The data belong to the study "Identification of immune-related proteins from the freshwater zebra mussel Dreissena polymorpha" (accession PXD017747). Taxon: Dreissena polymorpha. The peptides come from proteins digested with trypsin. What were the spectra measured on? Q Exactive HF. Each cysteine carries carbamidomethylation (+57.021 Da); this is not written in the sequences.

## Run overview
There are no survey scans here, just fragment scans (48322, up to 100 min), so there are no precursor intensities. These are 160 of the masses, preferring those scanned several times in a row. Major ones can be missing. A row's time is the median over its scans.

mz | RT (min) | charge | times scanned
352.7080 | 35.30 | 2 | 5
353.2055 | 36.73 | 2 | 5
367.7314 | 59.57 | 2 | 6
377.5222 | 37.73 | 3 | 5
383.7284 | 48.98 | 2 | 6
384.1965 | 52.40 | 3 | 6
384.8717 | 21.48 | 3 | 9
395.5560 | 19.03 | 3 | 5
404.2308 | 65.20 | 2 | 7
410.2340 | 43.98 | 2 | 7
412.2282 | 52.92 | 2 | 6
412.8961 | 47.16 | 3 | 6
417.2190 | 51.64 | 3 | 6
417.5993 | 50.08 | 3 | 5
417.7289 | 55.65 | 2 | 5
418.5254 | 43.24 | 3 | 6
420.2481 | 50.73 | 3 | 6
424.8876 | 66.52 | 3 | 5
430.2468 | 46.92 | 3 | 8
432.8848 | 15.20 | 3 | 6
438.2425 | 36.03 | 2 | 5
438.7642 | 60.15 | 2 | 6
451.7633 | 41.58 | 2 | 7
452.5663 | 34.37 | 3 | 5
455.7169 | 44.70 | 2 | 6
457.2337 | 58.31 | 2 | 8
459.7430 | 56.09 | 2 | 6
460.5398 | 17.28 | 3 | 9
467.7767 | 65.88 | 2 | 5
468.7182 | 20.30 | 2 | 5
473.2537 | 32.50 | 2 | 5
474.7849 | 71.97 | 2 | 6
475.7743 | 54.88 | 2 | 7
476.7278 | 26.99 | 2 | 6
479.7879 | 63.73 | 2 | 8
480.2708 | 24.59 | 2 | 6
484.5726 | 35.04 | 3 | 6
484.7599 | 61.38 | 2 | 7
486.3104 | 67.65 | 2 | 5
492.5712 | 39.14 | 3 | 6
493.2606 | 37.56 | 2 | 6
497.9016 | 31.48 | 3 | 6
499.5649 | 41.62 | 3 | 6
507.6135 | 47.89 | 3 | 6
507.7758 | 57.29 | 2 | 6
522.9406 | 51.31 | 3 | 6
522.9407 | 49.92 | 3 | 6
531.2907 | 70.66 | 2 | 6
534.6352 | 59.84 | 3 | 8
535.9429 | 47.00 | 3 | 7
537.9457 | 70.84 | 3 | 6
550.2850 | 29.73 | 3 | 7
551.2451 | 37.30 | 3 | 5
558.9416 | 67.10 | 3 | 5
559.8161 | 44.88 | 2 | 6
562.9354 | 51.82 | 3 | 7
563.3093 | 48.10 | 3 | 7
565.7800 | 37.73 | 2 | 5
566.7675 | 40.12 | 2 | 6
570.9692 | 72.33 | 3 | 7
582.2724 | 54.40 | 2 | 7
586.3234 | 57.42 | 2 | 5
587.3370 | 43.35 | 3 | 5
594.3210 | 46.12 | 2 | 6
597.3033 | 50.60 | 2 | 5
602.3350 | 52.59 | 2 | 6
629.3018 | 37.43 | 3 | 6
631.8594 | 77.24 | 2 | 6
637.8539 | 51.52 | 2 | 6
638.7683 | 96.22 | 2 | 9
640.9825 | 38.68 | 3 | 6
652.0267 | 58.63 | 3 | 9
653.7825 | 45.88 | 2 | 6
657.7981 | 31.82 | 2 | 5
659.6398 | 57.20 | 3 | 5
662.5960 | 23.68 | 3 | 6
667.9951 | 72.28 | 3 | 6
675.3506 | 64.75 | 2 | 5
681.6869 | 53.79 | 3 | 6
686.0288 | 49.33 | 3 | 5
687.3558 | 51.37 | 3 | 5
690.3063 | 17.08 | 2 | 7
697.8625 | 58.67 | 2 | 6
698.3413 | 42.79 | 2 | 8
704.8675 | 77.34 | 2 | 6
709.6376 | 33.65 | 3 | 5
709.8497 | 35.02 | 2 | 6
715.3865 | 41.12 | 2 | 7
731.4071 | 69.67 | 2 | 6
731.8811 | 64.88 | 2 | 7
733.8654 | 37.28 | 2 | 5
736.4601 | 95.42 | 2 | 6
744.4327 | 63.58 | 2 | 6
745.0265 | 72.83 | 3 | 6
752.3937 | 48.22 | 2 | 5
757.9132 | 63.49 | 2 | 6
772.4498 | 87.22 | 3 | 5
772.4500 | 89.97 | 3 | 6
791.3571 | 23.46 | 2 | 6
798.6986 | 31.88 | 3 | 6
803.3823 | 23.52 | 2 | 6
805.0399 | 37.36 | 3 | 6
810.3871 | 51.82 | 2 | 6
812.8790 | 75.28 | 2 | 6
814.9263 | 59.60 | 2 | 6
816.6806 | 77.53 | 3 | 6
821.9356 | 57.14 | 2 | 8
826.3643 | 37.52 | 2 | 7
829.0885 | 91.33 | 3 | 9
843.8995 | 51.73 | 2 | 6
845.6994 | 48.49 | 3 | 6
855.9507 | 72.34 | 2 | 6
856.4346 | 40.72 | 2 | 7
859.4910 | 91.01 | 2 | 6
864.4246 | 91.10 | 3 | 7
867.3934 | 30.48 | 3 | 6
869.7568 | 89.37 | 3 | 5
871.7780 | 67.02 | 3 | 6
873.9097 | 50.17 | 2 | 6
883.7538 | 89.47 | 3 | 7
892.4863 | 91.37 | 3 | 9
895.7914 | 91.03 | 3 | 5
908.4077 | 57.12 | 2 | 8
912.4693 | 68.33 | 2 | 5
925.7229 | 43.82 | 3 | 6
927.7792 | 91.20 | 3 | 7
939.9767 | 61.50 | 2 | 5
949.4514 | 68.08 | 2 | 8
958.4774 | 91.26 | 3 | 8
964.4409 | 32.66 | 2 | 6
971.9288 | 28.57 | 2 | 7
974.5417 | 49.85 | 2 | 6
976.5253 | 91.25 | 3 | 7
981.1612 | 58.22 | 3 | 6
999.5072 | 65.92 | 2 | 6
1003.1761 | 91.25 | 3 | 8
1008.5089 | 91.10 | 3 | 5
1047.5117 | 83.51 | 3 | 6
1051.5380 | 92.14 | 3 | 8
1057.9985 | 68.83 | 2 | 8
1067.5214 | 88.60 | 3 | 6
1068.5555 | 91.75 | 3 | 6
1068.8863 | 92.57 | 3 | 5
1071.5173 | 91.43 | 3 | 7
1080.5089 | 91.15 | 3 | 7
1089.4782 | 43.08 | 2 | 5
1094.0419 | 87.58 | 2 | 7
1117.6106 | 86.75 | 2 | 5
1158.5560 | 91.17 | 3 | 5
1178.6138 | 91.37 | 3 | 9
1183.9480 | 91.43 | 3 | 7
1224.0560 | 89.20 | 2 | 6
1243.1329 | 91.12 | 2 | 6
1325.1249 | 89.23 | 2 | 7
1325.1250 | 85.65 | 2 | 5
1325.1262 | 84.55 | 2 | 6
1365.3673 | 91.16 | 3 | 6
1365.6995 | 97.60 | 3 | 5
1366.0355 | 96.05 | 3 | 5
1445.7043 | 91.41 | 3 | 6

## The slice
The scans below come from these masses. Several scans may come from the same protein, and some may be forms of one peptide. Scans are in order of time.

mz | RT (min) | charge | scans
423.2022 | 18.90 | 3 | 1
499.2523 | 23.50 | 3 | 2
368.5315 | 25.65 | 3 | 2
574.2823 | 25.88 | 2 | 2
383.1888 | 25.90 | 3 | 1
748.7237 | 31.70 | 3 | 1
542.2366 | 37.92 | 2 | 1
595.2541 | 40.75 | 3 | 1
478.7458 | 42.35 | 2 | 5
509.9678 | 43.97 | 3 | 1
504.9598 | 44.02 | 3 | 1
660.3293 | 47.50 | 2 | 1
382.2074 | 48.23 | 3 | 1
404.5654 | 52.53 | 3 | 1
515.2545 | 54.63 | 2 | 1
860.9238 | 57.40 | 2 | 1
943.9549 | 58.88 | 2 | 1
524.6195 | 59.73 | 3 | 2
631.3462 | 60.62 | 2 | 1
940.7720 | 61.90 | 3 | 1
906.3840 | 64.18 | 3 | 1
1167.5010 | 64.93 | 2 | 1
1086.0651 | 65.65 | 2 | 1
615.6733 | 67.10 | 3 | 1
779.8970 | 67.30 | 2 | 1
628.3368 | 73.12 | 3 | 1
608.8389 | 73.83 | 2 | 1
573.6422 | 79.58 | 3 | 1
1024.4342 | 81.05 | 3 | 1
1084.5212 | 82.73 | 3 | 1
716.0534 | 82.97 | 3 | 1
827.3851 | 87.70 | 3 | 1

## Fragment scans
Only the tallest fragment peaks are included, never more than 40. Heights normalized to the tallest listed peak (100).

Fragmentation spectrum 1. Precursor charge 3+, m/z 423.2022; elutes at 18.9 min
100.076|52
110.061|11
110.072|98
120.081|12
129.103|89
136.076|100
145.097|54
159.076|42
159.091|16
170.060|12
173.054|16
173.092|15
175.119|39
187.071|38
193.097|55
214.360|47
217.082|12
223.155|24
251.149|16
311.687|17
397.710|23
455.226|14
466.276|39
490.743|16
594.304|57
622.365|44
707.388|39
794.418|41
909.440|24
Interpretation: ATDADGDGVKYR
Reliability: confident
Fragment assignments:
| m/z | ion |
|---|---|
| 136.08 | immonium Y |
| 145.10 | a2 |
| 159.08 | internal DA-CO |
| 173.05 | internal DG |
| 173.09 | b2 |
| 175.12 | y1 |
| 187.07 | internal DA |
| 217.08 | internal TD |
| 311.69 | y5++ |
| 397.71 | y7++ |
| 455.23 | y8++ |
| 466.28 | y3 |
| 490.74 | y9++ |
| 622.37 | y5 |
| 794.42 | y7 |
| 909.44 | y8 |

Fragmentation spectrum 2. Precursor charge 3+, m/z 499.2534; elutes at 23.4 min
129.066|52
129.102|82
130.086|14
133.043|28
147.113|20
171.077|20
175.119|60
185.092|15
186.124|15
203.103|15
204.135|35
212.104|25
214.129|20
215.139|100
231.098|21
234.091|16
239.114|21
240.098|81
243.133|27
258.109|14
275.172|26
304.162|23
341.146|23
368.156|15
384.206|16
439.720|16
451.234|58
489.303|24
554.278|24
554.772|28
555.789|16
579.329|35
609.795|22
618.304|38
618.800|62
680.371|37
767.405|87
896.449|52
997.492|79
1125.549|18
Interpretation: IEQQTESTKFER
Reliability: confident
Fragment assignments:
| m/z | ion |
|---|---|
| 175.12 | y1 |
| 203.10 | internal TE-CO |
| 215.14 | a2 |
| 231.10 | internal TE |
| 240.10 | internal EQ-H2O |
| 243.13 | b2 |
| 258.11 | internal EQ |
| 304.16 | y2 |
| 384.21 | y6++ |
| 439.72 | y7-H2O++ |
| 451.23 | y3 |
| 554.28 | y9-H2O++ |
| 554.77 | y9-NH3++ |
| 579.33 | y4 |
| 618.30 | y10-H2O++ |
| 618.80 | y10-NH3++ |
| 680.37 | y5 |
| 767.41 | y6 |
| 896.45 | y7 |
| 997.49 | y8 |
| 1125.55 | y9 |

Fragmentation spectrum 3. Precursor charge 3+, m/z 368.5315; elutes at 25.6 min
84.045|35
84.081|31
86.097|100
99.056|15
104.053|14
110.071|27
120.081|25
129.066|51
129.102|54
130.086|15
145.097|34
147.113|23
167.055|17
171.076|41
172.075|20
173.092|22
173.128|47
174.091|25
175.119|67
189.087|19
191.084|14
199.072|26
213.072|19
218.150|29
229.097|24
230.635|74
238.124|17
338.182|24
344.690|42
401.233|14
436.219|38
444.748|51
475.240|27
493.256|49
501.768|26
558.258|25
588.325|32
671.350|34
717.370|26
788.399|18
Interpretation: TNSILDRER
Reliability: confident
Fragment assignments:
| m/z | ion |
|---|---|
| 84.05 | immonium E-H2O |
| 86.10 | immonium L/I |
| 175.12 | y1 |
| 199.07 | b2-NH3 |
| 230.64 | y3++ |
| 344.69 | y5++ |
| 401.23 | y6++ |
| 444.75 | y7++ |
| 493.26 | y8-NH3++ |
| 501.77 | y8++ |
| 558.26 | y4-NH3 |
| 671.35 | y5-NH3 |

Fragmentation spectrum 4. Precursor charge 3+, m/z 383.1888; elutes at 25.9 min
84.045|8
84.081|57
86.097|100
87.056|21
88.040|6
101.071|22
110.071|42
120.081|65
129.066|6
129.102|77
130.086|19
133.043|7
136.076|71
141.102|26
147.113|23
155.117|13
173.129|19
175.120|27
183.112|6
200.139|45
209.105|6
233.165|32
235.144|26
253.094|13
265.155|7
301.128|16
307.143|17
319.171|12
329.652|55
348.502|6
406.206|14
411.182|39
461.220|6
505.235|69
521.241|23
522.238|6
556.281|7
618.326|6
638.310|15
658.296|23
Interpretation: NIVYHDVCK
Reliability: confident
Fragment assignments:
| m/z | ion |
|---|---|
| 84.08 | immonium K-NH3 |
| 86.10 | immonium L/I |
| 87.06 | a1 |
| 88.04 | immonium D |
| 110.07 | immonium H |
| 129.10 | y1-H2O |
| 130.09 | y1-NH3 |
| 133.04 | immonium C(cam) |
| 136.08 | immonium Y |
| 147.11 | y1 |
| 200.14 | a2 |
| 253.09 | internal HD |
| 301.13 | internal YH |
| 307.14 | y2 |
| 329.65 | y5++ |
| 406.21 | y3 |
| 411.18 | y6++ |
| 521.24 | y4 |
| 658.30 | y5 |

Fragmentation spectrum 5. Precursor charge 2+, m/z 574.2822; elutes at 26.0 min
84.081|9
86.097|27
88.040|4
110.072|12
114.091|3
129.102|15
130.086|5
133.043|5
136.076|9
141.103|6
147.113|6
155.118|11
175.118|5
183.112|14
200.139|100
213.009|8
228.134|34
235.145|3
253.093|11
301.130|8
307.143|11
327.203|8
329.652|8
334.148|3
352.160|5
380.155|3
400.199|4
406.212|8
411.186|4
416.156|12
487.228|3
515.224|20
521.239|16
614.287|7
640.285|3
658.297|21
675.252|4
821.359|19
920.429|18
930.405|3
Same neutral mass as scan 4, in a different charge state and at about the same time. Shared peaks include that scan's y1, y2, y3, y4, y5, y5++ and y6++.
Interpretation: NIVYHDVCK
Reliability: confident
Fragment assignments:
| m/z | ion |
|---|---|
| 84.08 | immonium K-NH3 |
| 86.10 | immonium L/I |
| 88.04 | immonium D |
| 110.07 | immonium H |
| 129.10 | y1-H2O |
| 130.09 | y1-NH3 |
| 133.04 | immonium C(cam) |
| 136.08 | immonium Y |
| 147.11 | y1 |
| 200.14 | a2 |
| 228.13 | b2 |
| 253.09 | internal HD |
| 301.13 | internal YH |
| 307.14 | y2 |
| 327.20 | b3 |
| 329.65 | y5++ |
| 352.16 | internal HDV |
| 400.20 | internal VYH |
| 406.21 | y3 |
| 411.19 | y6++ |
| 416.16 | internal YHD |
| 515.22 | internal VYHD |
| 521.24 | y4 |
| 640.29 | y5-H2O |
| 658.30 | y5 |
| 821.36 | y6 |
| 920.43 | y7 |

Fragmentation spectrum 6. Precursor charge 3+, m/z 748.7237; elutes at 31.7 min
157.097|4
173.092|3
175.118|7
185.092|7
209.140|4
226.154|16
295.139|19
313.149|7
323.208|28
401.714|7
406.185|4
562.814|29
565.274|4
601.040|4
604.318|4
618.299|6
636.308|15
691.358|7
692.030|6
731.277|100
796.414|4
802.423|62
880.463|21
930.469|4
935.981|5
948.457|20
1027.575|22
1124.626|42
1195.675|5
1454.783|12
Interpretation: TAPSQPAHSTAAPPKPTGMGAIR
Reliability: probable
Fragment assignments:
| m/z | ion |
|---|---|
| 157.10 | internal PS-CO |
| 173.09 | b2 |
| 175.12 | y1 |
| 185.09 | internal PS |
| 226.15 | internal PK |
| 295.14 | internal PSQ-H2O |
| 313.15 | internal PSQ |
| 323.21 | internal PPK |
| 401.71 | y8++ |
| 562.81 | y11++ |
| 565.27 | internal PAHSTA |
| 604.32 | y6 |
| 618.30 | internal PSQPAH |
| 636.31 | b7-NH3 |
| 691.36 | y21+++ |
| 796.41 | y16++ |
| 802.42 | y8 |
| 880.46 | y18++ |
| 935.98 | y19-NH3++ |
| 1027.58 | y10 |
| 1124.63 | y11 |
| 1195.68 | y12 |
| 1454.78 | y15 |

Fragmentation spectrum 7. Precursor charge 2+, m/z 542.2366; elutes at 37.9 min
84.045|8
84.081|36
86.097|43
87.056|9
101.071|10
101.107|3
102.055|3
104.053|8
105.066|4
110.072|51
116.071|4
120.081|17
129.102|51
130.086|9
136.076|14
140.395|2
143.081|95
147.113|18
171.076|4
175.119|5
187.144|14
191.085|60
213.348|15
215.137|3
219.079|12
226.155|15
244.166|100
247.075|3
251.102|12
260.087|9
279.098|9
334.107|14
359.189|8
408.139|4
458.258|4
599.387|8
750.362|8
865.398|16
Interpretation: SMDYEVDPK
Reliability: confident
Fragment assignments:
| m/z | ion |
|---|---|
| 84.05 | immonium E-H2O |
| 84.08 | immonium K-NH3 |
| 101.11 | immonium K |
| 102.06 | immonium E |
| 104.05 | immonium M |
| 129.10 | y1-H2O |
| 130.09 | y1-NH3 |
| 136.08 | immonium Y |
| 147.11 | y1 |
| 191.09 | a2 |
| 219.08 | b2 |
| 226.16 | y2-H2O |
| 244.17 | y2 |
| 334.11 | b3 |
| 359.19 | y3 |
| 408.14 | internal DYE |
| 458.26 | y4 |
| 750.36 | y6 |
| 865.40 | y7 |

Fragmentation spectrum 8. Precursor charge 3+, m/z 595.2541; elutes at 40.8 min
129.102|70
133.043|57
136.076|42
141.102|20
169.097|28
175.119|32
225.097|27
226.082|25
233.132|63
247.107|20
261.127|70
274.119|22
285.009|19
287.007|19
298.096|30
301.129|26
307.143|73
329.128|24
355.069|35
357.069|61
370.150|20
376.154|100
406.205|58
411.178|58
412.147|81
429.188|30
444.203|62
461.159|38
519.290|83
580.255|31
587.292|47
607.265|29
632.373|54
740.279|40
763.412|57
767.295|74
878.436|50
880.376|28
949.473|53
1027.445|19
Interpretation: QYHPACFLCYHCK
Reliability: confident
Fragment assignments:
| m/z | ion |
|---|---|
| 129.10 | y1-H2O |
| 133.04 | immonium C(cam) |
| 136.08 | immonium Y |
| 274.12 | b2-H2O |
| 307.14 | y2 |
| 329.13 | internal PAC |
| 370.15 | b6-H2O++ |
| 411.18 | b3-H2O |
| 429.19 | b3 |
| 444.20 | y3 |
| 461.16 | internal CYH |
| 580.26 | b5-NH3 |
| 607.27 | y4 |
| 740.28 | b6-NH3 |
| 767.30 | y5 |
| 880.38 | y6 |
| 1027.45 | y7 |

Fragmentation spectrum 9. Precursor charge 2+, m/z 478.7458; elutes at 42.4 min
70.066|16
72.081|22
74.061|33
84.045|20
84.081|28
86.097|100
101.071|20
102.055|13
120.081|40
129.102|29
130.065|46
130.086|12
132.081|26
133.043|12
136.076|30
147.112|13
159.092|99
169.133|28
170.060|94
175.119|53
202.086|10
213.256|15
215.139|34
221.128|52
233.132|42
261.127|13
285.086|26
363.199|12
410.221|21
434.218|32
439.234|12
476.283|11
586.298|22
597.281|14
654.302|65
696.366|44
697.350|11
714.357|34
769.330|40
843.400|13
Interpretation: LEQFTYR
Reliability: confident
Fragment assignments:
| m/z | ion |
|---|---|
| 74.06 | immonium T |
| 84.05 | immonium E-H2O |
| 86.10 | immonium L/I |
| 101.07 | immonium Q |
| 102.06 | immonium E |
| 120.08 | immonium F |
| 136.08 | immonium Y |
| 175.12 | y1 |
| 215.14 | a2 |
| 439.23 | y3 |
| 586.30 | y4 |
| 714.36 | y5 |
| 843.40 | y6 |

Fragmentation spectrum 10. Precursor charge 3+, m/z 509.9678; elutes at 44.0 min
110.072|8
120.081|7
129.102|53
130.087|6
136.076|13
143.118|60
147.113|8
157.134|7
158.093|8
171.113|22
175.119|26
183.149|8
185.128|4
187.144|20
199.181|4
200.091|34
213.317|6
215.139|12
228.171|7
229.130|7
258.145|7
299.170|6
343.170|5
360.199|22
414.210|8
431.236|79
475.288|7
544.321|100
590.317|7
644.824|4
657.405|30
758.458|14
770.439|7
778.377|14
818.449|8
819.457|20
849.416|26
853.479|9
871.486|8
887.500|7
Interpretation: VKTLAQETIIANAR
Reliability: confident
Fragment assignments:
| m/z | ion |
|---|---|
| 157.13 | internal LA-CO |
| 158.09 | y1-NH3 |
| 175.12 | y1 |
| 185.13 | internal LA |
| 187.14 | internal TL-CO |
| 215.14 | internal TL |
| 228.17 | b2 |
| 229.13 | y2-NH3 |
| 299.17 | internal IAN |
| 343.17 | y3-NH3 |
| 360.20 | y3 |
| 414.21 | y4-NH3 |
| 431.24 | y4 |
| 544.32 | y5 |
| 657.41 | y6 |
| 758.46 | y7 |
| 770.44 | b7 |
| 853.48 | b8-H2O |
| 871.49 | b8 |
| 887.50 | y8 |

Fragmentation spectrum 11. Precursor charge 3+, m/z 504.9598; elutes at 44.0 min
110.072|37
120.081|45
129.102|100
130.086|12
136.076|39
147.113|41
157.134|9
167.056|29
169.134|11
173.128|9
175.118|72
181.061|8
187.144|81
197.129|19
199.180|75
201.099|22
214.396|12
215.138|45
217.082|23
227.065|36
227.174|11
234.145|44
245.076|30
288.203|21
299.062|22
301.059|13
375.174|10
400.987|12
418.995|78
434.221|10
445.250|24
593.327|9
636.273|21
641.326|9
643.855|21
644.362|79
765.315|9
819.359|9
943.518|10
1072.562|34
Interpretation: ILTLENGKPLAESK
Reliability: confident
Fragment assignments:
| m/z | ion |
|---|---|
| 129.10 | y1-H2O |
| 130.09 | y1-NH3 |
| 147.11 | y1 |
| 199.18 | a2 |
| 227.17 | b2 |
| 234.15 | y2 |
| 434.22 | y4 |
| 593.33 | y11++ |
| 643.86 | y12++ |
| 644.36 | y6 |
| 943.52 | y9 |
| 1072.56 | y10 |

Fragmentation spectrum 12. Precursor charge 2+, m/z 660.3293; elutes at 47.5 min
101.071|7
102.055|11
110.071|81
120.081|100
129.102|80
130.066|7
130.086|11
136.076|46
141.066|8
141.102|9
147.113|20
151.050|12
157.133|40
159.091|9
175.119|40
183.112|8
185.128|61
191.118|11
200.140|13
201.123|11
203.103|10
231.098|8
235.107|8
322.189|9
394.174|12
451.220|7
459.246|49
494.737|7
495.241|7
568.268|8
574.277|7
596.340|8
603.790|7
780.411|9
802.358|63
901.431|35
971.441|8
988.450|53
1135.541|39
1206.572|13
Interpretation: IAFSVNNDHFR
Reliability: confident
Fragment assignments:
| m/z | ion |
|---|---|
| 110.07 | immonium H |
| 120.08 | immonium F |
| 157.13 | a2 |
| 175.12 | y1 |
| 185.13 | b2 |
| 235.11 | internal FS |
| 322.19 | y2 |
| 451.22 | y7++ |
| 459.25 | y3 |
| 494.74 | y8++ |
| 495.24 | y8++ 13C |
| 568.27 | y9++ |
| 574.28 | y4 |
| 603.79 | y10++ |
| 802.36 | y6 |
| 901.43 | y7 |
| 971.44 | y8-NH3 |
| 988.45 | y8 |
| 1135.54 | y9 |
| 1206.57 | y10 |

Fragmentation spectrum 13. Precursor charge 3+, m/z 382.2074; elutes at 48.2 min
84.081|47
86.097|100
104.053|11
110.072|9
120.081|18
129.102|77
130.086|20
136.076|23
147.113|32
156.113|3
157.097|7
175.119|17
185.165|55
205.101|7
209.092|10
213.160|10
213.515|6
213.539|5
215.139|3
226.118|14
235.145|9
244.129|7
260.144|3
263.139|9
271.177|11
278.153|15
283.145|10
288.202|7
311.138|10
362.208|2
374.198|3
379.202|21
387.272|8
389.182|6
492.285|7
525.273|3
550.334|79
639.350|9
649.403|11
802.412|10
Interpretation: VDKYFLTMK
Reliability: confident
Fragment assignments:
| m/z | ion |
|---|---|
| 84.08 | immonium K-NH3 |
| 86.10 | immonium L/I |
| 104.05 | immonium M |
| 120.08 | immonium F |
| 129.10 | y1-H2O |
| 130.09 | y1-NH3 |
| 136.08 | immonium Y |
| 147.11 | y1 |
| 260.14 | y2-H2O |
| 278.15 | y2 |
| 362.21 | internal FLT |
| 379.20 | y3 |
| 492.29 | y4 |
| 525.27 | internal YFLT |
| 639.35 | y5 |
| 802.41 | y6 |

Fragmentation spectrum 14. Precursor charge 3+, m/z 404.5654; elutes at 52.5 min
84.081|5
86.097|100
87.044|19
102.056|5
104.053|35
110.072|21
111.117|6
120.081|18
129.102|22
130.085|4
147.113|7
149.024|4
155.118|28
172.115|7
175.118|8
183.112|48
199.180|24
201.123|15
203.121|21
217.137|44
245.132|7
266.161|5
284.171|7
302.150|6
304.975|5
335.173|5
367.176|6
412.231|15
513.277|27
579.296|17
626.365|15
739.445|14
Interpretation: EVMILITGAHK
Reliability: confident
Fragment assignments:
| m/z | ion |
|---|---|
| 84.08 | immonium K-NH3 |
| 86.10 | immonium L/I |
| 102.06 | a1 |
| 104.05 | immonium M |
| 110.07 | immonium H |
| 129.10 | y1-H2O |
| 130.09 | y1-NH3 |
| 147.11 | y1 |
| 201.12 | a2 |
| 217.14 | internal MI-CO |
| 245.13 | internal MI |
| 266.16 | y2-H2O |
| 284.17 | y2 |
| 412.23 | y4 |
| 513.28 | y5 |
| 626.37 | y6 |
| 739.45 | y7 |

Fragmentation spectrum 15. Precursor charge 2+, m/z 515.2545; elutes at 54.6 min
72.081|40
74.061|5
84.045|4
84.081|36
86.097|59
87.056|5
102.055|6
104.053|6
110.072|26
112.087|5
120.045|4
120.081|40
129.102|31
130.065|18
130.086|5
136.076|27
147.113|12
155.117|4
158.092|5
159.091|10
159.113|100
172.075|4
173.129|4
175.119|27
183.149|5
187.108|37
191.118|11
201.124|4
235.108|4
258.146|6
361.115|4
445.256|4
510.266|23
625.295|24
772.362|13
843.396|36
Interpretation: SVAFDTSFR
Reliability: probable
Fragment assignments:
| m/z | ion |
|---|---|
| 72.08 | immonium V |
| 74.06 | immonium T |
| 112.09 | immonium R-NH3 |
| 120.08 | immonium F |
| 158.09 | y1-NH3 |
| 159.11 | a2 |
| 175.12 | y1 |
| 187.11 | b2 |
| 235.11 | internal SF |
| 258.15 | b3 |
| 510.27 | y4 |
| 625.30 | y5 |
| 772.36 | y6 |
| 843.40 | y7 |

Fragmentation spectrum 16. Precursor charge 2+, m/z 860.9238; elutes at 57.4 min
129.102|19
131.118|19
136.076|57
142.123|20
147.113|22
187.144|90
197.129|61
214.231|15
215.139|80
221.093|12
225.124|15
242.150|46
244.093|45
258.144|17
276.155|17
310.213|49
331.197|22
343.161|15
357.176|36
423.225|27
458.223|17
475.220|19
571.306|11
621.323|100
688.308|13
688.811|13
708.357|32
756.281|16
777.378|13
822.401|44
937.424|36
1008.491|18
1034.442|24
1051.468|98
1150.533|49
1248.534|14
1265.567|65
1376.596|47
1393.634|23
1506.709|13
Interpretation: ITIQDVNDNSPTFEK
Reliability: confident
Fragment assignments:
| m/z | ion |
|---|---|
| 129.10 | y1-H2O |
| 147.11 | y1 |
| 187.14 | a2 |
| 197.13 | b2-H2O |
| 215.14 | b2 |
| 242.15 | internal IQ |
| 244.09 | internal QD |
| 258.14 | y2-H2O |
| 276.16 | y2 |
| 310.21 | b3-H2O |
| 343.16 | internal QDV |
| 357.18 | internal IQD |
| 423.23 | y3 |
| 458.22 | internal TIQD |
| 475.22 | internal PTFE |
| 571.31 | b5 |
| 621.32 | y5 |
| 688.31 | y12-H2O++ |
| 688.81 | y12-H2O++ 13C |
| 708.36 | y6 |
| 822.40 | y7 |
| 937.42 | y8 |
| 1034.44 | y9-NH3 |
| 1051.47 | y9 |
| 1150.53 | y10 |
| 1248.53 | y11-NH3 |
| 1265.57 | y11 |
| 1376.60 | y12-NH3 |
| 1393.63 | y12 |
| 1506.71 | y13 |

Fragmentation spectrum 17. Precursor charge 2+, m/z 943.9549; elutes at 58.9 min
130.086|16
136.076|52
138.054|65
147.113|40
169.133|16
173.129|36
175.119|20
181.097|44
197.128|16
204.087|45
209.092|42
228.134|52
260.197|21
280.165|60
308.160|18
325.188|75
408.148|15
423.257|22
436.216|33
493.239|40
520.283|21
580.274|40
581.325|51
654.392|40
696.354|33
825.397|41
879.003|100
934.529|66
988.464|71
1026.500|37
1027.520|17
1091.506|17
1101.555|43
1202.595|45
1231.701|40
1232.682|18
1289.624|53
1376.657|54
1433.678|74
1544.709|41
Interpretation: EPVQGSSTLYEDSAYIK
Reliability: confident
Fragment assignments:
| m/z | ion |
|---|---|
| 130.09 | y1-NH3 |
| 136.08 | immonium Y |
| 147.11 | y1 |
| 169.13 | internal PV-CO |
| 197.13 | internal PV |
| 209.09 | b2-H2O |
| 228.13 | internal VQ |
| 260.20 | y2 |
| 308.16 | b3-H2O |
| 325.19 | internal PVQ |
| 423.26 | y3 |
| 436.22 | b4-H2O |
| 493.24 | b5-H2O |
| 580.27 | b6-H2O |
| 581.33 | y5 |
| 696.35 | y6 |
| 825.40 | y7 |
| 988.46 | y8 |
| 1101.56 | y9 |
| 1202.60 | y10 |
| 1289.62 | y11 |
| 1376.66 | y12 |
| 1433.68 | y13 |
| 1544.71 | y14-NH3 |

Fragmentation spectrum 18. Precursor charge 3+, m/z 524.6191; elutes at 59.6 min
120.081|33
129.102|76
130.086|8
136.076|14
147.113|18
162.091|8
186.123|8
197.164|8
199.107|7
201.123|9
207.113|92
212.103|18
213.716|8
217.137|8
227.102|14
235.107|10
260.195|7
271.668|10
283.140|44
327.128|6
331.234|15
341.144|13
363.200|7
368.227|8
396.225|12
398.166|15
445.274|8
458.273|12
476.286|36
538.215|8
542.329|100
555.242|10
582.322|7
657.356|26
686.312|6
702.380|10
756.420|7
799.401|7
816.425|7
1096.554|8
Interpretation: SFKLPENVDPNALK
Reliability: confident
Fragment assignments:
| m/z | ion |
|---|---|
| 120.08 | immonium F |
| 129.10 | y1-H2O |
| 130.09 | y1-NH3 |
| 147.11 | y1 |
| 199.11 | internal PE-CO |
| 207.11 | a2 |
| 212.10 | internal PN |
| 227.10 | internal PE |
| 235.11 | b2 |
| 260.20 | y2 |
| 271.67 | y5++ |
| 283.14 | internal PNA |
| 327.13 | internal DPN |
| 331.23 | y3 |
| 341.14 | internal PEN |
| 363.20 | b3 |
| 396.23 | internal PNAL |
| 398.17 | internal DPNA |
| 445.27 | y4 |
| 458.27 | b4-H2O |
| 476.29 | b4 |
| 542.33 | y5 |
| 555.24 | internal PENVD |
| 657.36 | y6 |
| 702.38 | b6 |
| 756.42 | y7 |
| 799.40 | b7-NH3 |
| 816.43 | b7 |
| 1096.55 | y10 |

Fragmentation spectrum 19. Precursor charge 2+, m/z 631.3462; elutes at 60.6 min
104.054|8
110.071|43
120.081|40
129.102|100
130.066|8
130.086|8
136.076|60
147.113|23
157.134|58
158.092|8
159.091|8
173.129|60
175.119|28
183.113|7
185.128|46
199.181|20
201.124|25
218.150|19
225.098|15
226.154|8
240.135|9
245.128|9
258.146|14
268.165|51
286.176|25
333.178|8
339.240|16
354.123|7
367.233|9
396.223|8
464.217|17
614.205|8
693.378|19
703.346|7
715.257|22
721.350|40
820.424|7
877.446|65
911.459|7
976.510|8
Interpretation: ALTVGVGTVMDAK
Reliability: confident
Fragment assignments:
| m/z | ion |
|---|---|
| 104.05 | immonium M |
| 129.10 | y1-H2O |
| 130.09 | y1-NH3 |
| 147.11 | y1 |
| 157.13 | a2 |
| 185.13 | b2 |
| 201.12 | y2-NH3 |
| 218.15 | y2 |
| 240.14 | internal TVG-H2O |
| 258.15 | internal TVG |
| 268.17 | b3-H2O |
| 286.18 | b3 |
| 333.18 | y3 |
| 367.23 | b4-H2O |
| 464.22 | y4 |
| 703.35 | y7-H2O |
| 721.35 | y7 |
| 820.42 | y8 |
| 877.45 | y9 |
| 976.51 | y10 |

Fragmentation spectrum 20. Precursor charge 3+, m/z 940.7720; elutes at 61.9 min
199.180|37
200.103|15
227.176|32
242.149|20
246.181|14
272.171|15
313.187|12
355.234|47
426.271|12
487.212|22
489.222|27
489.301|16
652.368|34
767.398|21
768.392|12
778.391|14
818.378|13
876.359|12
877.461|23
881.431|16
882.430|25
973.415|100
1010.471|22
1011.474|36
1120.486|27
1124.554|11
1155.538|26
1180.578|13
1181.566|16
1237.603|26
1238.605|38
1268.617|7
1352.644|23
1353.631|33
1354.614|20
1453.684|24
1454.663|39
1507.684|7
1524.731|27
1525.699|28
Interpretation: NLVHNAEVYDLSTGGQFPGSQDGCPR with an M+2 precursor
Reliability: probable
Fragment assignments:
| m/z | ion |
|---|---|
| 272.17 | y2 |
| 487.21 | y9++ |
| 489.22 | y4 |
| 778.39 | b7 |
| 876.36 | y8 |
| 877.46 | b8 |
| 973.42 | y9 |
| 1120.49 | y10 |
| 1155.54 | b10 |
| 1268.62 | b11 |
| 1352.64 | y25++ |

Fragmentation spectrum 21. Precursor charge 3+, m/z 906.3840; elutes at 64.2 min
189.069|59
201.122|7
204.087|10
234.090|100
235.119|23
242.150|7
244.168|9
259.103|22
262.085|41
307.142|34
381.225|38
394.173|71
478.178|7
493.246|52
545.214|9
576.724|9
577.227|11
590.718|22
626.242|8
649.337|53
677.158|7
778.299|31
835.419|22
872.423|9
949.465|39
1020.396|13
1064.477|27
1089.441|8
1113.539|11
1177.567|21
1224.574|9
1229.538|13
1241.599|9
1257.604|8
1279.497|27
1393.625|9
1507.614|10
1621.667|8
Interpretation: CTPGYCYHGGQCVLDNWGVVSCK
Reliability: probable
Fragment assignments:
| m/z | ion |
|---|---|
| 234.09 | a2 |
| 262.09 | b2 |
| 307.14 | y2 |
| 394.17 | y3 |
| 478.18 | internal PGYC |
| 493.25 | y4 |
| 649.34 | y6 |
| 778.30 | internal PGYCYH |
| 835.42 | y7 |
| 949.47 | y8 |
| 1064.48 | y9 |
| 1177.57 | y10 |

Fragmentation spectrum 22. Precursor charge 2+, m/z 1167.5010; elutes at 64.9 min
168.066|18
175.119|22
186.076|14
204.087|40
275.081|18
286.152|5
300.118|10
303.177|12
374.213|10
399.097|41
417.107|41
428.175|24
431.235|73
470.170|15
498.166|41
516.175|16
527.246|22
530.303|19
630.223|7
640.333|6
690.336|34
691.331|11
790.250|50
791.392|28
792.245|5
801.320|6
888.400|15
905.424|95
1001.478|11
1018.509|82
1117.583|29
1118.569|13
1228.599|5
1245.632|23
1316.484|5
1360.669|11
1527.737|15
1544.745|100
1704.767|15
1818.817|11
Interpretation: no reliable match

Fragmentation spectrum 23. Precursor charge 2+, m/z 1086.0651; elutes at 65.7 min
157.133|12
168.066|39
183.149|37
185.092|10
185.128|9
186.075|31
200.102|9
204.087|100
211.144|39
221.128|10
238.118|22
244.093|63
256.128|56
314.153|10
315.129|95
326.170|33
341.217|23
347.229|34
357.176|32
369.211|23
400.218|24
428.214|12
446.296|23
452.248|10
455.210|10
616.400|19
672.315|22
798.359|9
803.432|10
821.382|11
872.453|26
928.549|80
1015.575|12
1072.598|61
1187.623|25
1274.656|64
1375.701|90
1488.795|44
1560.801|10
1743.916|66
Interpretation: AIDGAPSALTSDGSPNTGLVTVK
Reliability: confident
Fragment assignments:
| m/z | ion |
|---|---|
| 157.13 | a2 |
| 185.09 | internal PS |
| 185.13 | b2 |
| 238.12 | internal APS-H2O |
| 244.09 | internal DGA |
| 256.13 | internal APS |
| 347.23 | y3 |
| 357.18 | b4 |
| 369.21 | internal PSAL |
| 400.22 | a5 |
| 428.21 | b5 |
| 446.30 | y4 |
| 616.40 | y6 |
| 872.45 | y18++ |
| 928.55 | y9 |
| 1015.58 | y10 |
| 1072.60 | y11 |
| 1187.62 | y12 |
| 1274.66 | y13 |
| 1375.70 | y14 |
| 1488.80 | y15 |
| 1743.92 | y18 |

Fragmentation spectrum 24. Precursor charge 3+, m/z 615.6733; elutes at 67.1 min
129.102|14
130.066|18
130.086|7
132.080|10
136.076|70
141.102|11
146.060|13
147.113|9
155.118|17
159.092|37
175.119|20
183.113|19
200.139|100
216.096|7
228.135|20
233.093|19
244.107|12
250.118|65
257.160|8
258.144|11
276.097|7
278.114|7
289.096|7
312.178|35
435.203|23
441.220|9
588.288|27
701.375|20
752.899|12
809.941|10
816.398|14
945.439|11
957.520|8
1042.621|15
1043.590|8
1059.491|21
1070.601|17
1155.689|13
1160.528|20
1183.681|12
Interpretation: NILGGTVFREPIICQK
Reliability: probable
Fragment assignments:
| m/z | ion |
|---|---|
| 129.10 | y1-H2O |
| 130.09 | y1-NH3 |
| 147.11 | y1 |
| 200.14 | a2 |
| 216.10 | internal GGT |
| 228.14 | b2 |
| 257.16 | y2-H2O |
| 258.14 | y2-NH3 |
| 435.20 | y3 |
| 752.90 | y13++ |

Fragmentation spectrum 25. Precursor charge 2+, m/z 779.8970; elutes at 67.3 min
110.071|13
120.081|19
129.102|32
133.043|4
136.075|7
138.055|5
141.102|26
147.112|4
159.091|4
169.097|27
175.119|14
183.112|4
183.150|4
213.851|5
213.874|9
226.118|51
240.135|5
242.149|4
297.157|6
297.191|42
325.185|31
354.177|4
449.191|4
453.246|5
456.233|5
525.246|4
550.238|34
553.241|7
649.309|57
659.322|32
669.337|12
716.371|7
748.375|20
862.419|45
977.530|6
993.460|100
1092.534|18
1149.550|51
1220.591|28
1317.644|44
Interpretation: AGIPAGVMNVVTCNR
Reliability: confident
Fragment assignments:
| m/z | ion |
|---|---|
| 133.04 | immonium C(cam) |
| 141.10 | internal PA-CO |
| 169.10 | internal PA |
| 175.12 | y1 |
| 226.12 | internal PAG |
| 242.15 | b3 |
| 325.19 | internal PAGV |
| 449.19 | y3 |
| 550.24 | y4 |
| 649.31 | y5 |
| 659.32 | y12++ |
| 748.38 | y6 |
| 862.42 | y7 |
| 993.46 | y8 |
| 1092.53 | y9 |
| 1149.55 | y10 |
| 1220.59 | y11 |
| 1317.64 | y12 |

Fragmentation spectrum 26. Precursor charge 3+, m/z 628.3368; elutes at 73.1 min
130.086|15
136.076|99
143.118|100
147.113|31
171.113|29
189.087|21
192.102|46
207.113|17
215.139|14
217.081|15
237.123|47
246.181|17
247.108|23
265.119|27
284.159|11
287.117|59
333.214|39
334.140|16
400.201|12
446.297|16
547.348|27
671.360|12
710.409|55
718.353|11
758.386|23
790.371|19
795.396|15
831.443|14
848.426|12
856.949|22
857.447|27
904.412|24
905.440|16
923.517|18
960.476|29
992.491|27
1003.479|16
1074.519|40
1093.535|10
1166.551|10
Interpretation: AVFDRELENVYTISVK
Reliability: confident
Fragment assignments:
| m/z | ion |
|---|---|
| 130.09 | y1-NH3 |
| 136.08 | immonium Y |
| 143.12 | a2 |
| 147.11 | y1 |
| 171.11 | b2 |
| 215.14 | y4-NH3++ |
| 237.12 | internal YT-CO |
| 246.18 | y2 |
| 247.11 | internal YT-H2O |
| 265.12 | internal YT |
| 333.21 | y3 |
| 446.30 | y4 |
| 547.35 | y5 |
| 710.41 | y6 |
| 718.35 | b6 |
| 831.44 | b7 |
| 848.43 | y14-NH3++ |
| 856.95 | y14++ |
| 857.45 | y14++ 13C |
| 923.52 | y8 |
| 960.48 | b8 |
| 1074.52 | b9 |

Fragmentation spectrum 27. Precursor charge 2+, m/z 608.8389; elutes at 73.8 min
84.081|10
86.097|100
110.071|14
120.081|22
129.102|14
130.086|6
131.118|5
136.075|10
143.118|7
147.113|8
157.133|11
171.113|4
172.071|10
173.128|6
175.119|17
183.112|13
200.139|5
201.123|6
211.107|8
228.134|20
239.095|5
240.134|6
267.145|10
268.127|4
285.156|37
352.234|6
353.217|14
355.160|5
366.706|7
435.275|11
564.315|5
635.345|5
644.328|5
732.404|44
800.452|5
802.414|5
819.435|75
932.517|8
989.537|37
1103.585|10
Interpretation: INGISPAEFLR
Reliability: confident
Fragment assignments:
| m/z | ion |
|---|---|
| 86.10 | immonium L/I |
| 120.08 | immonium F |
| 143.12 | internal GI-CO |
| 171.11 | internal GI |
| 172.07 | internal NG |
| 173.13 | internal IS-CO |
| 175.12 | y1 |
| 183.11 | internal IS-H2O |
| 200.14 | a2 |
| 201.12 | internal IS |
| 211.11 | b2-NH3 |
| 228.13 | b2 |
| 267.15 | b3-H2O |
| 268.13 | b3-NH3 |
| 285.16 | b3 |
| 366.71 | y6++ |
| 435.28 | y3 |
| 564.32 | y4 |
| 635.35 | y5 |
| 732.40 | y6 |
| 802.41 | y7-NH3 |
| 819.44 | y7 |
| 932.52 | y8 |
| 989.54 | y9 |
| 1103.59 | y10 |

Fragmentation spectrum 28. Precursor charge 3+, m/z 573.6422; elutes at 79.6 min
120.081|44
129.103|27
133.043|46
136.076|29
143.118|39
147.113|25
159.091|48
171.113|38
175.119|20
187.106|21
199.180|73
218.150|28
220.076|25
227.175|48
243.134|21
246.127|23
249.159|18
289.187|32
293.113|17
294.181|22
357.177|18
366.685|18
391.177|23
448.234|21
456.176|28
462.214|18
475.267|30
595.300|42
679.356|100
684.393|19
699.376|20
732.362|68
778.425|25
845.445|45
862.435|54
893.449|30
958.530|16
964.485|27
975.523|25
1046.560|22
Interpretation: LIIENTAADVGFWAAK
Reliability: confident
Fragment assignments:
| m/z | ion |
|---|---|
| 120.08 | immonium F |
| 129.10 | y1-H2O |
| 147.11 | y1 |
| 159.09 | immonium W |
| 199.18 | a2 |
| 218.15 | y2 |
| 227.18 | b2 |
| 243.13 | internal IE |
| 289.19 | y3 |
| 357.18 | internal IEN |
| 391.18 | internal GFW |
| 462.21 | internal GFWA |
| 475.27 | y4 |
| 679.36 | y6 |
| 684.39 | b6 |
| 778.43 | y7 |
| 893.45 | y8 |
| 964.49 | y9 |

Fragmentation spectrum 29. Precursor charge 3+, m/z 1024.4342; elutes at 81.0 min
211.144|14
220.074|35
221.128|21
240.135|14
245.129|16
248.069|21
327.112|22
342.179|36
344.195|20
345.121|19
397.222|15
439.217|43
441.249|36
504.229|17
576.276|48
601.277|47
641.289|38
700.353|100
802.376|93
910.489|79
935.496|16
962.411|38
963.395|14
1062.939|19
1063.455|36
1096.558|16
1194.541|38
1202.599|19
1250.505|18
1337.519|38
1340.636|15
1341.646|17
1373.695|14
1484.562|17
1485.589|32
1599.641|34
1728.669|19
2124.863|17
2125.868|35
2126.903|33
Interpretation: CSPPFVCVPLWEDFSCQCPEHYEK
Reliability: probable
Fragment assignments:
| m/z | ion |
|---|---|
| 220.07 | a2 |
| 248.07 | b2 |
| 327.11 | b3-H2O |
| 342.18 | internal PPF |
| 344.20 | internal PFV |
| 345.12 | b3 |
| 397.22 | internal PLW |
| 439.22 | y3 |
| 441.25 | internal PPFV |
| 504.23 | internal PFVC |
| 576.28 | y4 |
| 601.28 | internal PPFVC |
| 641.29 | internal PLWED |
| 802.38 | y6 |
| 962.41 | y7 |
| 1062.94 | y16++ |
| 1250.51 | y9 |
| 1337.52 | y10 |
| 1599.64 | y12 |
| 1728.67 | y13 |
| 2124.86 | y16 |
| 2125.87 | y16 13C |

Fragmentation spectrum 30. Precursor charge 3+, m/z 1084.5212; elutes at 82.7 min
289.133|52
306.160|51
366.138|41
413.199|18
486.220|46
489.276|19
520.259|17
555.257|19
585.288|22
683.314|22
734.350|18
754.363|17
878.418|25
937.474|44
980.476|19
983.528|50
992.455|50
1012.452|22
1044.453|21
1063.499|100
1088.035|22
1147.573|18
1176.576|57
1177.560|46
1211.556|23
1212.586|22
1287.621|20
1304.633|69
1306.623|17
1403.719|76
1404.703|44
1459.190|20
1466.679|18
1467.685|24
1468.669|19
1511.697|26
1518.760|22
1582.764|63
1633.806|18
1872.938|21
Interpretation: WFPLSDAEESQSPAAMVVQLANTEQGCKR with an M+2 precursor
Reliability: probable
Fragment assignments:
| m/z | ion |
|---|---|
| 289.13 | internal CK |
| 306.16 | a2 |
| 413.20 | b3-H2O |
| 520.26 | y4 |
| 878.42 | y7 |
| 980.48 | y18++ |
| 992.46 | y8 |
| 1063.50 | y9 |
| 1088.04 | y20++ |
| 1176.58 | y10 |
| 1287.62 | y11-NH3 |
| 1304.63 | y11 |
| 1403.72 | y12 |
| 1633.81 | y14 |
| 1872.94 | y17 |

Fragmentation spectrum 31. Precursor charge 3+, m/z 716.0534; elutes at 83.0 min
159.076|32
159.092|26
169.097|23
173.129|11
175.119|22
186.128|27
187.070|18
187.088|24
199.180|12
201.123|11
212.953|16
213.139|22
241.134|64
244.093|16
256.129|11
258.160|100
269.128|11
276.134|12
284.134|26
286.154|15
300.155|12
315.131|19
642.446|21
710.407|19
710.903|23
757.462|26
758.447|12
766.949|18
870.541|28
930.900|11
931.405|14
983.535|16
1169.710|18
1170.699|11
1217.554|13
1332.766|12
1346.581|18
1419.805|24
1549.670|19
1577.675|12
Interpretation: DAQDAIISYGNKLDLLLQR
Reliability: confident
Fragment assignments:
| m/z | ion |
|---|---|
| 159.08 | a2 |
| 175.12 | y1 |
| 187.07 | b2 |
| 286.15 | y2-NH3 |
| 300.16 | internal DAI |
| 315.13 | b3 |
| 710.41 | y12++ |
| 710.90 | y12++ 13C |
| 757.46 | y6 |
| 766.95 | y13++ |
| 870.54 | y7 |
| 1169.71 | y10 |
| 1332.77 | y11 |
| 1419.81 | y12 |

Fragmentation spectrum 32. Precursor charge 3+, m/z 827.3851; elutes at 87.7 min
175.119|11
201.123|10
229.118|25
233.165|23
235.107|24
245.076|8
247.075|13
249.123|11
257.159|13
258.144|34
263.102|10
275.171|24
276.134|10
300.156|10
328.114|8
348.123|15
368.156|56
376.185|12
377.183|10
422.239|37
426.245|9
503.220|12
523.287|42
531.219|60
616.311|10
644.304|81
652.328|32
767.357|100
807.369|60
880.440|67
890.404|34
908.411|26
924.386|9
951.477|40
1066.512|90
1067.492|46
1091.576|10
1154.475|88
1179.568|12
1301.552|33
Interpretation: TEHYLYTMDFLDAIDETFQK
Reliability: confident
Fragment assignments:
| m/z | ion |
|---|---|
| 201.12 | internal LD-CO |
| 229.12 | internal LD |
| 235.11 | internal DF-CO |
| 245.08 | internal DE |
| 247.08 | internal MD |
| 249.12 | internal TF |
| 257.16 | y2-H2O |
| 258.14 | y2-NH3 |
| 263.10 | internal DF |
| 275.17 | y2 |
| 276.13 | internal FQ |
| 300.16 | internal LDA |
| 348.12 | internal TMD |
| 368.16 | b3 |
| 376.19 | internal DFL |
| 377.18 | internal TFQ |
| 422.24 | y3 |
| 523.29 | y4 |
| 531.22 | b4 |
| 616.31 | a5 |
| 644.30 | b5 |
| 652.33 | y5 |
| 767.36 | y6 |
| 807.37 | b6 |
| 880.44 | y7 |
| 890.40 | b7-H2O |
| 908.41 | b7 |
| 951.48 | y8 |
| 1066.51 | y9 |
| 1154.48 | b9 |
| 1301.55 | b10 |

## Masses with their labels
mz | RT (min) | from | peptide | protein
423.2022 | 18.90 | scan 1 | ATDADGDGVKYR | Cadherin (A0A9D4MXI7)
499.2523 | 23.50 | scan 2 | IEQQTESTKFER | EF-hand domain-containing protein (A0A9D4GTP7)
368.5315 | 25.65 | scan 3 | TNSILDRER | Cadherin (A0A9D4MXI7)
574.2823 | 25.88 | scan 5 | NIVYHDVCK | Glyoxylate reductase/hydroxypyruvate reductase (A0A9D4IZM8)
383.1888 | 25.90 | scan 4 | NIVYHDVCK | Glyoxylate reductase/hydroxypyruvate reductase (A0A9D4IZM8)
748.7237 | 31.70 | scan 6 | TAPSQPAHSTAAPPKPTGMGAIR | PDZ and LIM domain protein Zasp (A0A9D4RGT9)
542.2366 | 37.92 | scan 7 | SMDYEVDPK | Cadherin (A0A9D4MXI7)
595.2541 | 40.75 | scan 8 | QYHPACFLCYHCK | PDZ and LIM domain protein Zasp (A0A9D4RGT9)
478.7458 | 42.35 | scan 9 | LEQFTYR | Cadherin (A0A9D4MXI7)
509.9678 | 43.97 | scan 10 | VKTLAQETIIANAR | Glucosamine-6-phosphate isomerase (A0A9D4QTI7)
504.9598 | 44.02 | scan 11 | ILTLENGKPLAESK | Succinate-semialdehyde dehydrogenase, mitochondrial (A0A9D4QLL3)
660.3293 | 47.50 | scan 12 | IAFSVNNDHFR | Cadherin (A0A9D4MXI7)
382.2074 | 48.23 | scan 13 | VDKYFLTMK | Cadherin (A0A9D4MXI7)
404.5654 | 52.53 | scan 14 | EVMILITGAHK | Glucosamine-6-phosphate isomerase (A0A9D4QTI7)
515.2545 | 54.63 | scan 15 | SVAFDTSFR | SHSP domain-containing protein (A0A9D4KV85)
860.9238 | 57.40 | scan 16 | ITIQDVNDNSPTFEK | a variant or close relative of Cadherin (A0A9D4MXI7)
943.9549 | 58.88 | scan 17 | EPVQGSSTLYEDSAYIK | Cadherin (A0A9D4MXI7)
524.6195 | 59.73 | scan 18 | SFKLPENVDPNALK | SHSP domain-containing protein (A0A9D4KV85)
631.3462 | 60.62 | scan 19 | ALTVGVGTVMDAK | Glucosamine-6-phosphate isomerase (A0A9D4QTI7)
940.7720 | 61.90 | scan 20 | NLVHNAEVYDLSTGGQFPGSQDGCPR with an M+2 precursor | Cadherin (A0A9D4MXI7)
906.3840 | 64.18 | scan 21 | CTPGYCYHGGQCVLDNWGVVSCK | Cadherin (A0A9D4MXI7)
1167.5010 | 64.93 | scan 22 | no label | -
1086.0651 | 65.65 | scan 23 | AIDGAPSALTSDGSPNTGLVTVK | a variant or close relative of Cadherin (A0A9D4MXI7)
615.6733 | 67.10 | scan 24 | NILGGTVFREPIICQK | Isocitrate dehydrogenase [NADP] (A0A9D4NM55)
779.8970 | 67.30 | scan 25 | AGIPAGVMNVVTCNR | Succinate-semialdehyde dehydrogenase, mitochondrial (A0A9D4QLL3)
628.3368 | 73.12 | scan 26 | AVFDRELENVYTISVK | Cadherin (A0A9D4MXI7)
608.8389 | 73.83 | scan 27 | INGISPAEFLR | Cadherin (A0A9D4MXI7)
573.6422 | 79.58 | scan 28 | LIIENTAADVGFWAAK | Glucosamine-6-phosphate isomerase (A0A9D4QTI7)
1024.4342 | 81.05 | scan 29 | CSPPFVCVPLWEDFSCQCPEHYEK | Cadherin (A0A9D4MXI7)
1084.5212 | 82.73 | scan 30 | WFPLSDAEESQSPAAMVVQLANTEQGCKR with an M+2 precursor | Cadherin (A0A9D4MXI7)
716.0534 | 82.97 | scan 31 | DAQDAIISYGNKLDLLLQR | PDZ and LIM domain protein Zasp (A0A9D4RGT9)
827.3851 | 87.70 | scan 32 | TEHYLYTMDFLDAIDETFQK | Isocitrate dehydrogenase [NADP] (A0A9D4NM55)

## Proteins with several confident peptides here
- Scans 1, 3, 7, 9, 12, 13, 16, 17, 20, 21, 23, 26, 27, 29 and 30: 15 peptides of Cadherin (DPMN_007529, A0A9D4MXI7) or of its close relatives.
- Scans 6, 8 and 31: 3 peptides of PDZ and LIM domain protein Zasp (DPMN_030916, A0A9D4RGT9). These scans cover residues 33-51, 253-275 and 373-385 of its 468 residues.
- Scans 10, 14, 19 and 28: 4 peptides of Glucosamine-6-phosphate isomerase (DPMN_115620, A0A9D4QTI7). These scans cover residues 3-18, 159-172 and 185-208 of its 270 residues.
- Scans 11 and 25: 2 peptides of Succinate-semialdehyde dehydrogenase, mitochondrial (DPMN_108850, A0A9D4QLL3). These scans cover residues 184-197 and 290-304 of its 434 residues.
- Scans 15 and 18: 2 peptides of SHSP domain-containing protein (DPMN_089062, A0A9D4KV85). These scans cover residues 36-44 and 128-141 of its 173 residues.
- Scans 24 and 32: 2 peptides of Isocitrate dehydrogenase [NADP] (DPMN_020982, A0A9D4NM55). These scans cover residues 139-154 and 425-444 of its 448 residues.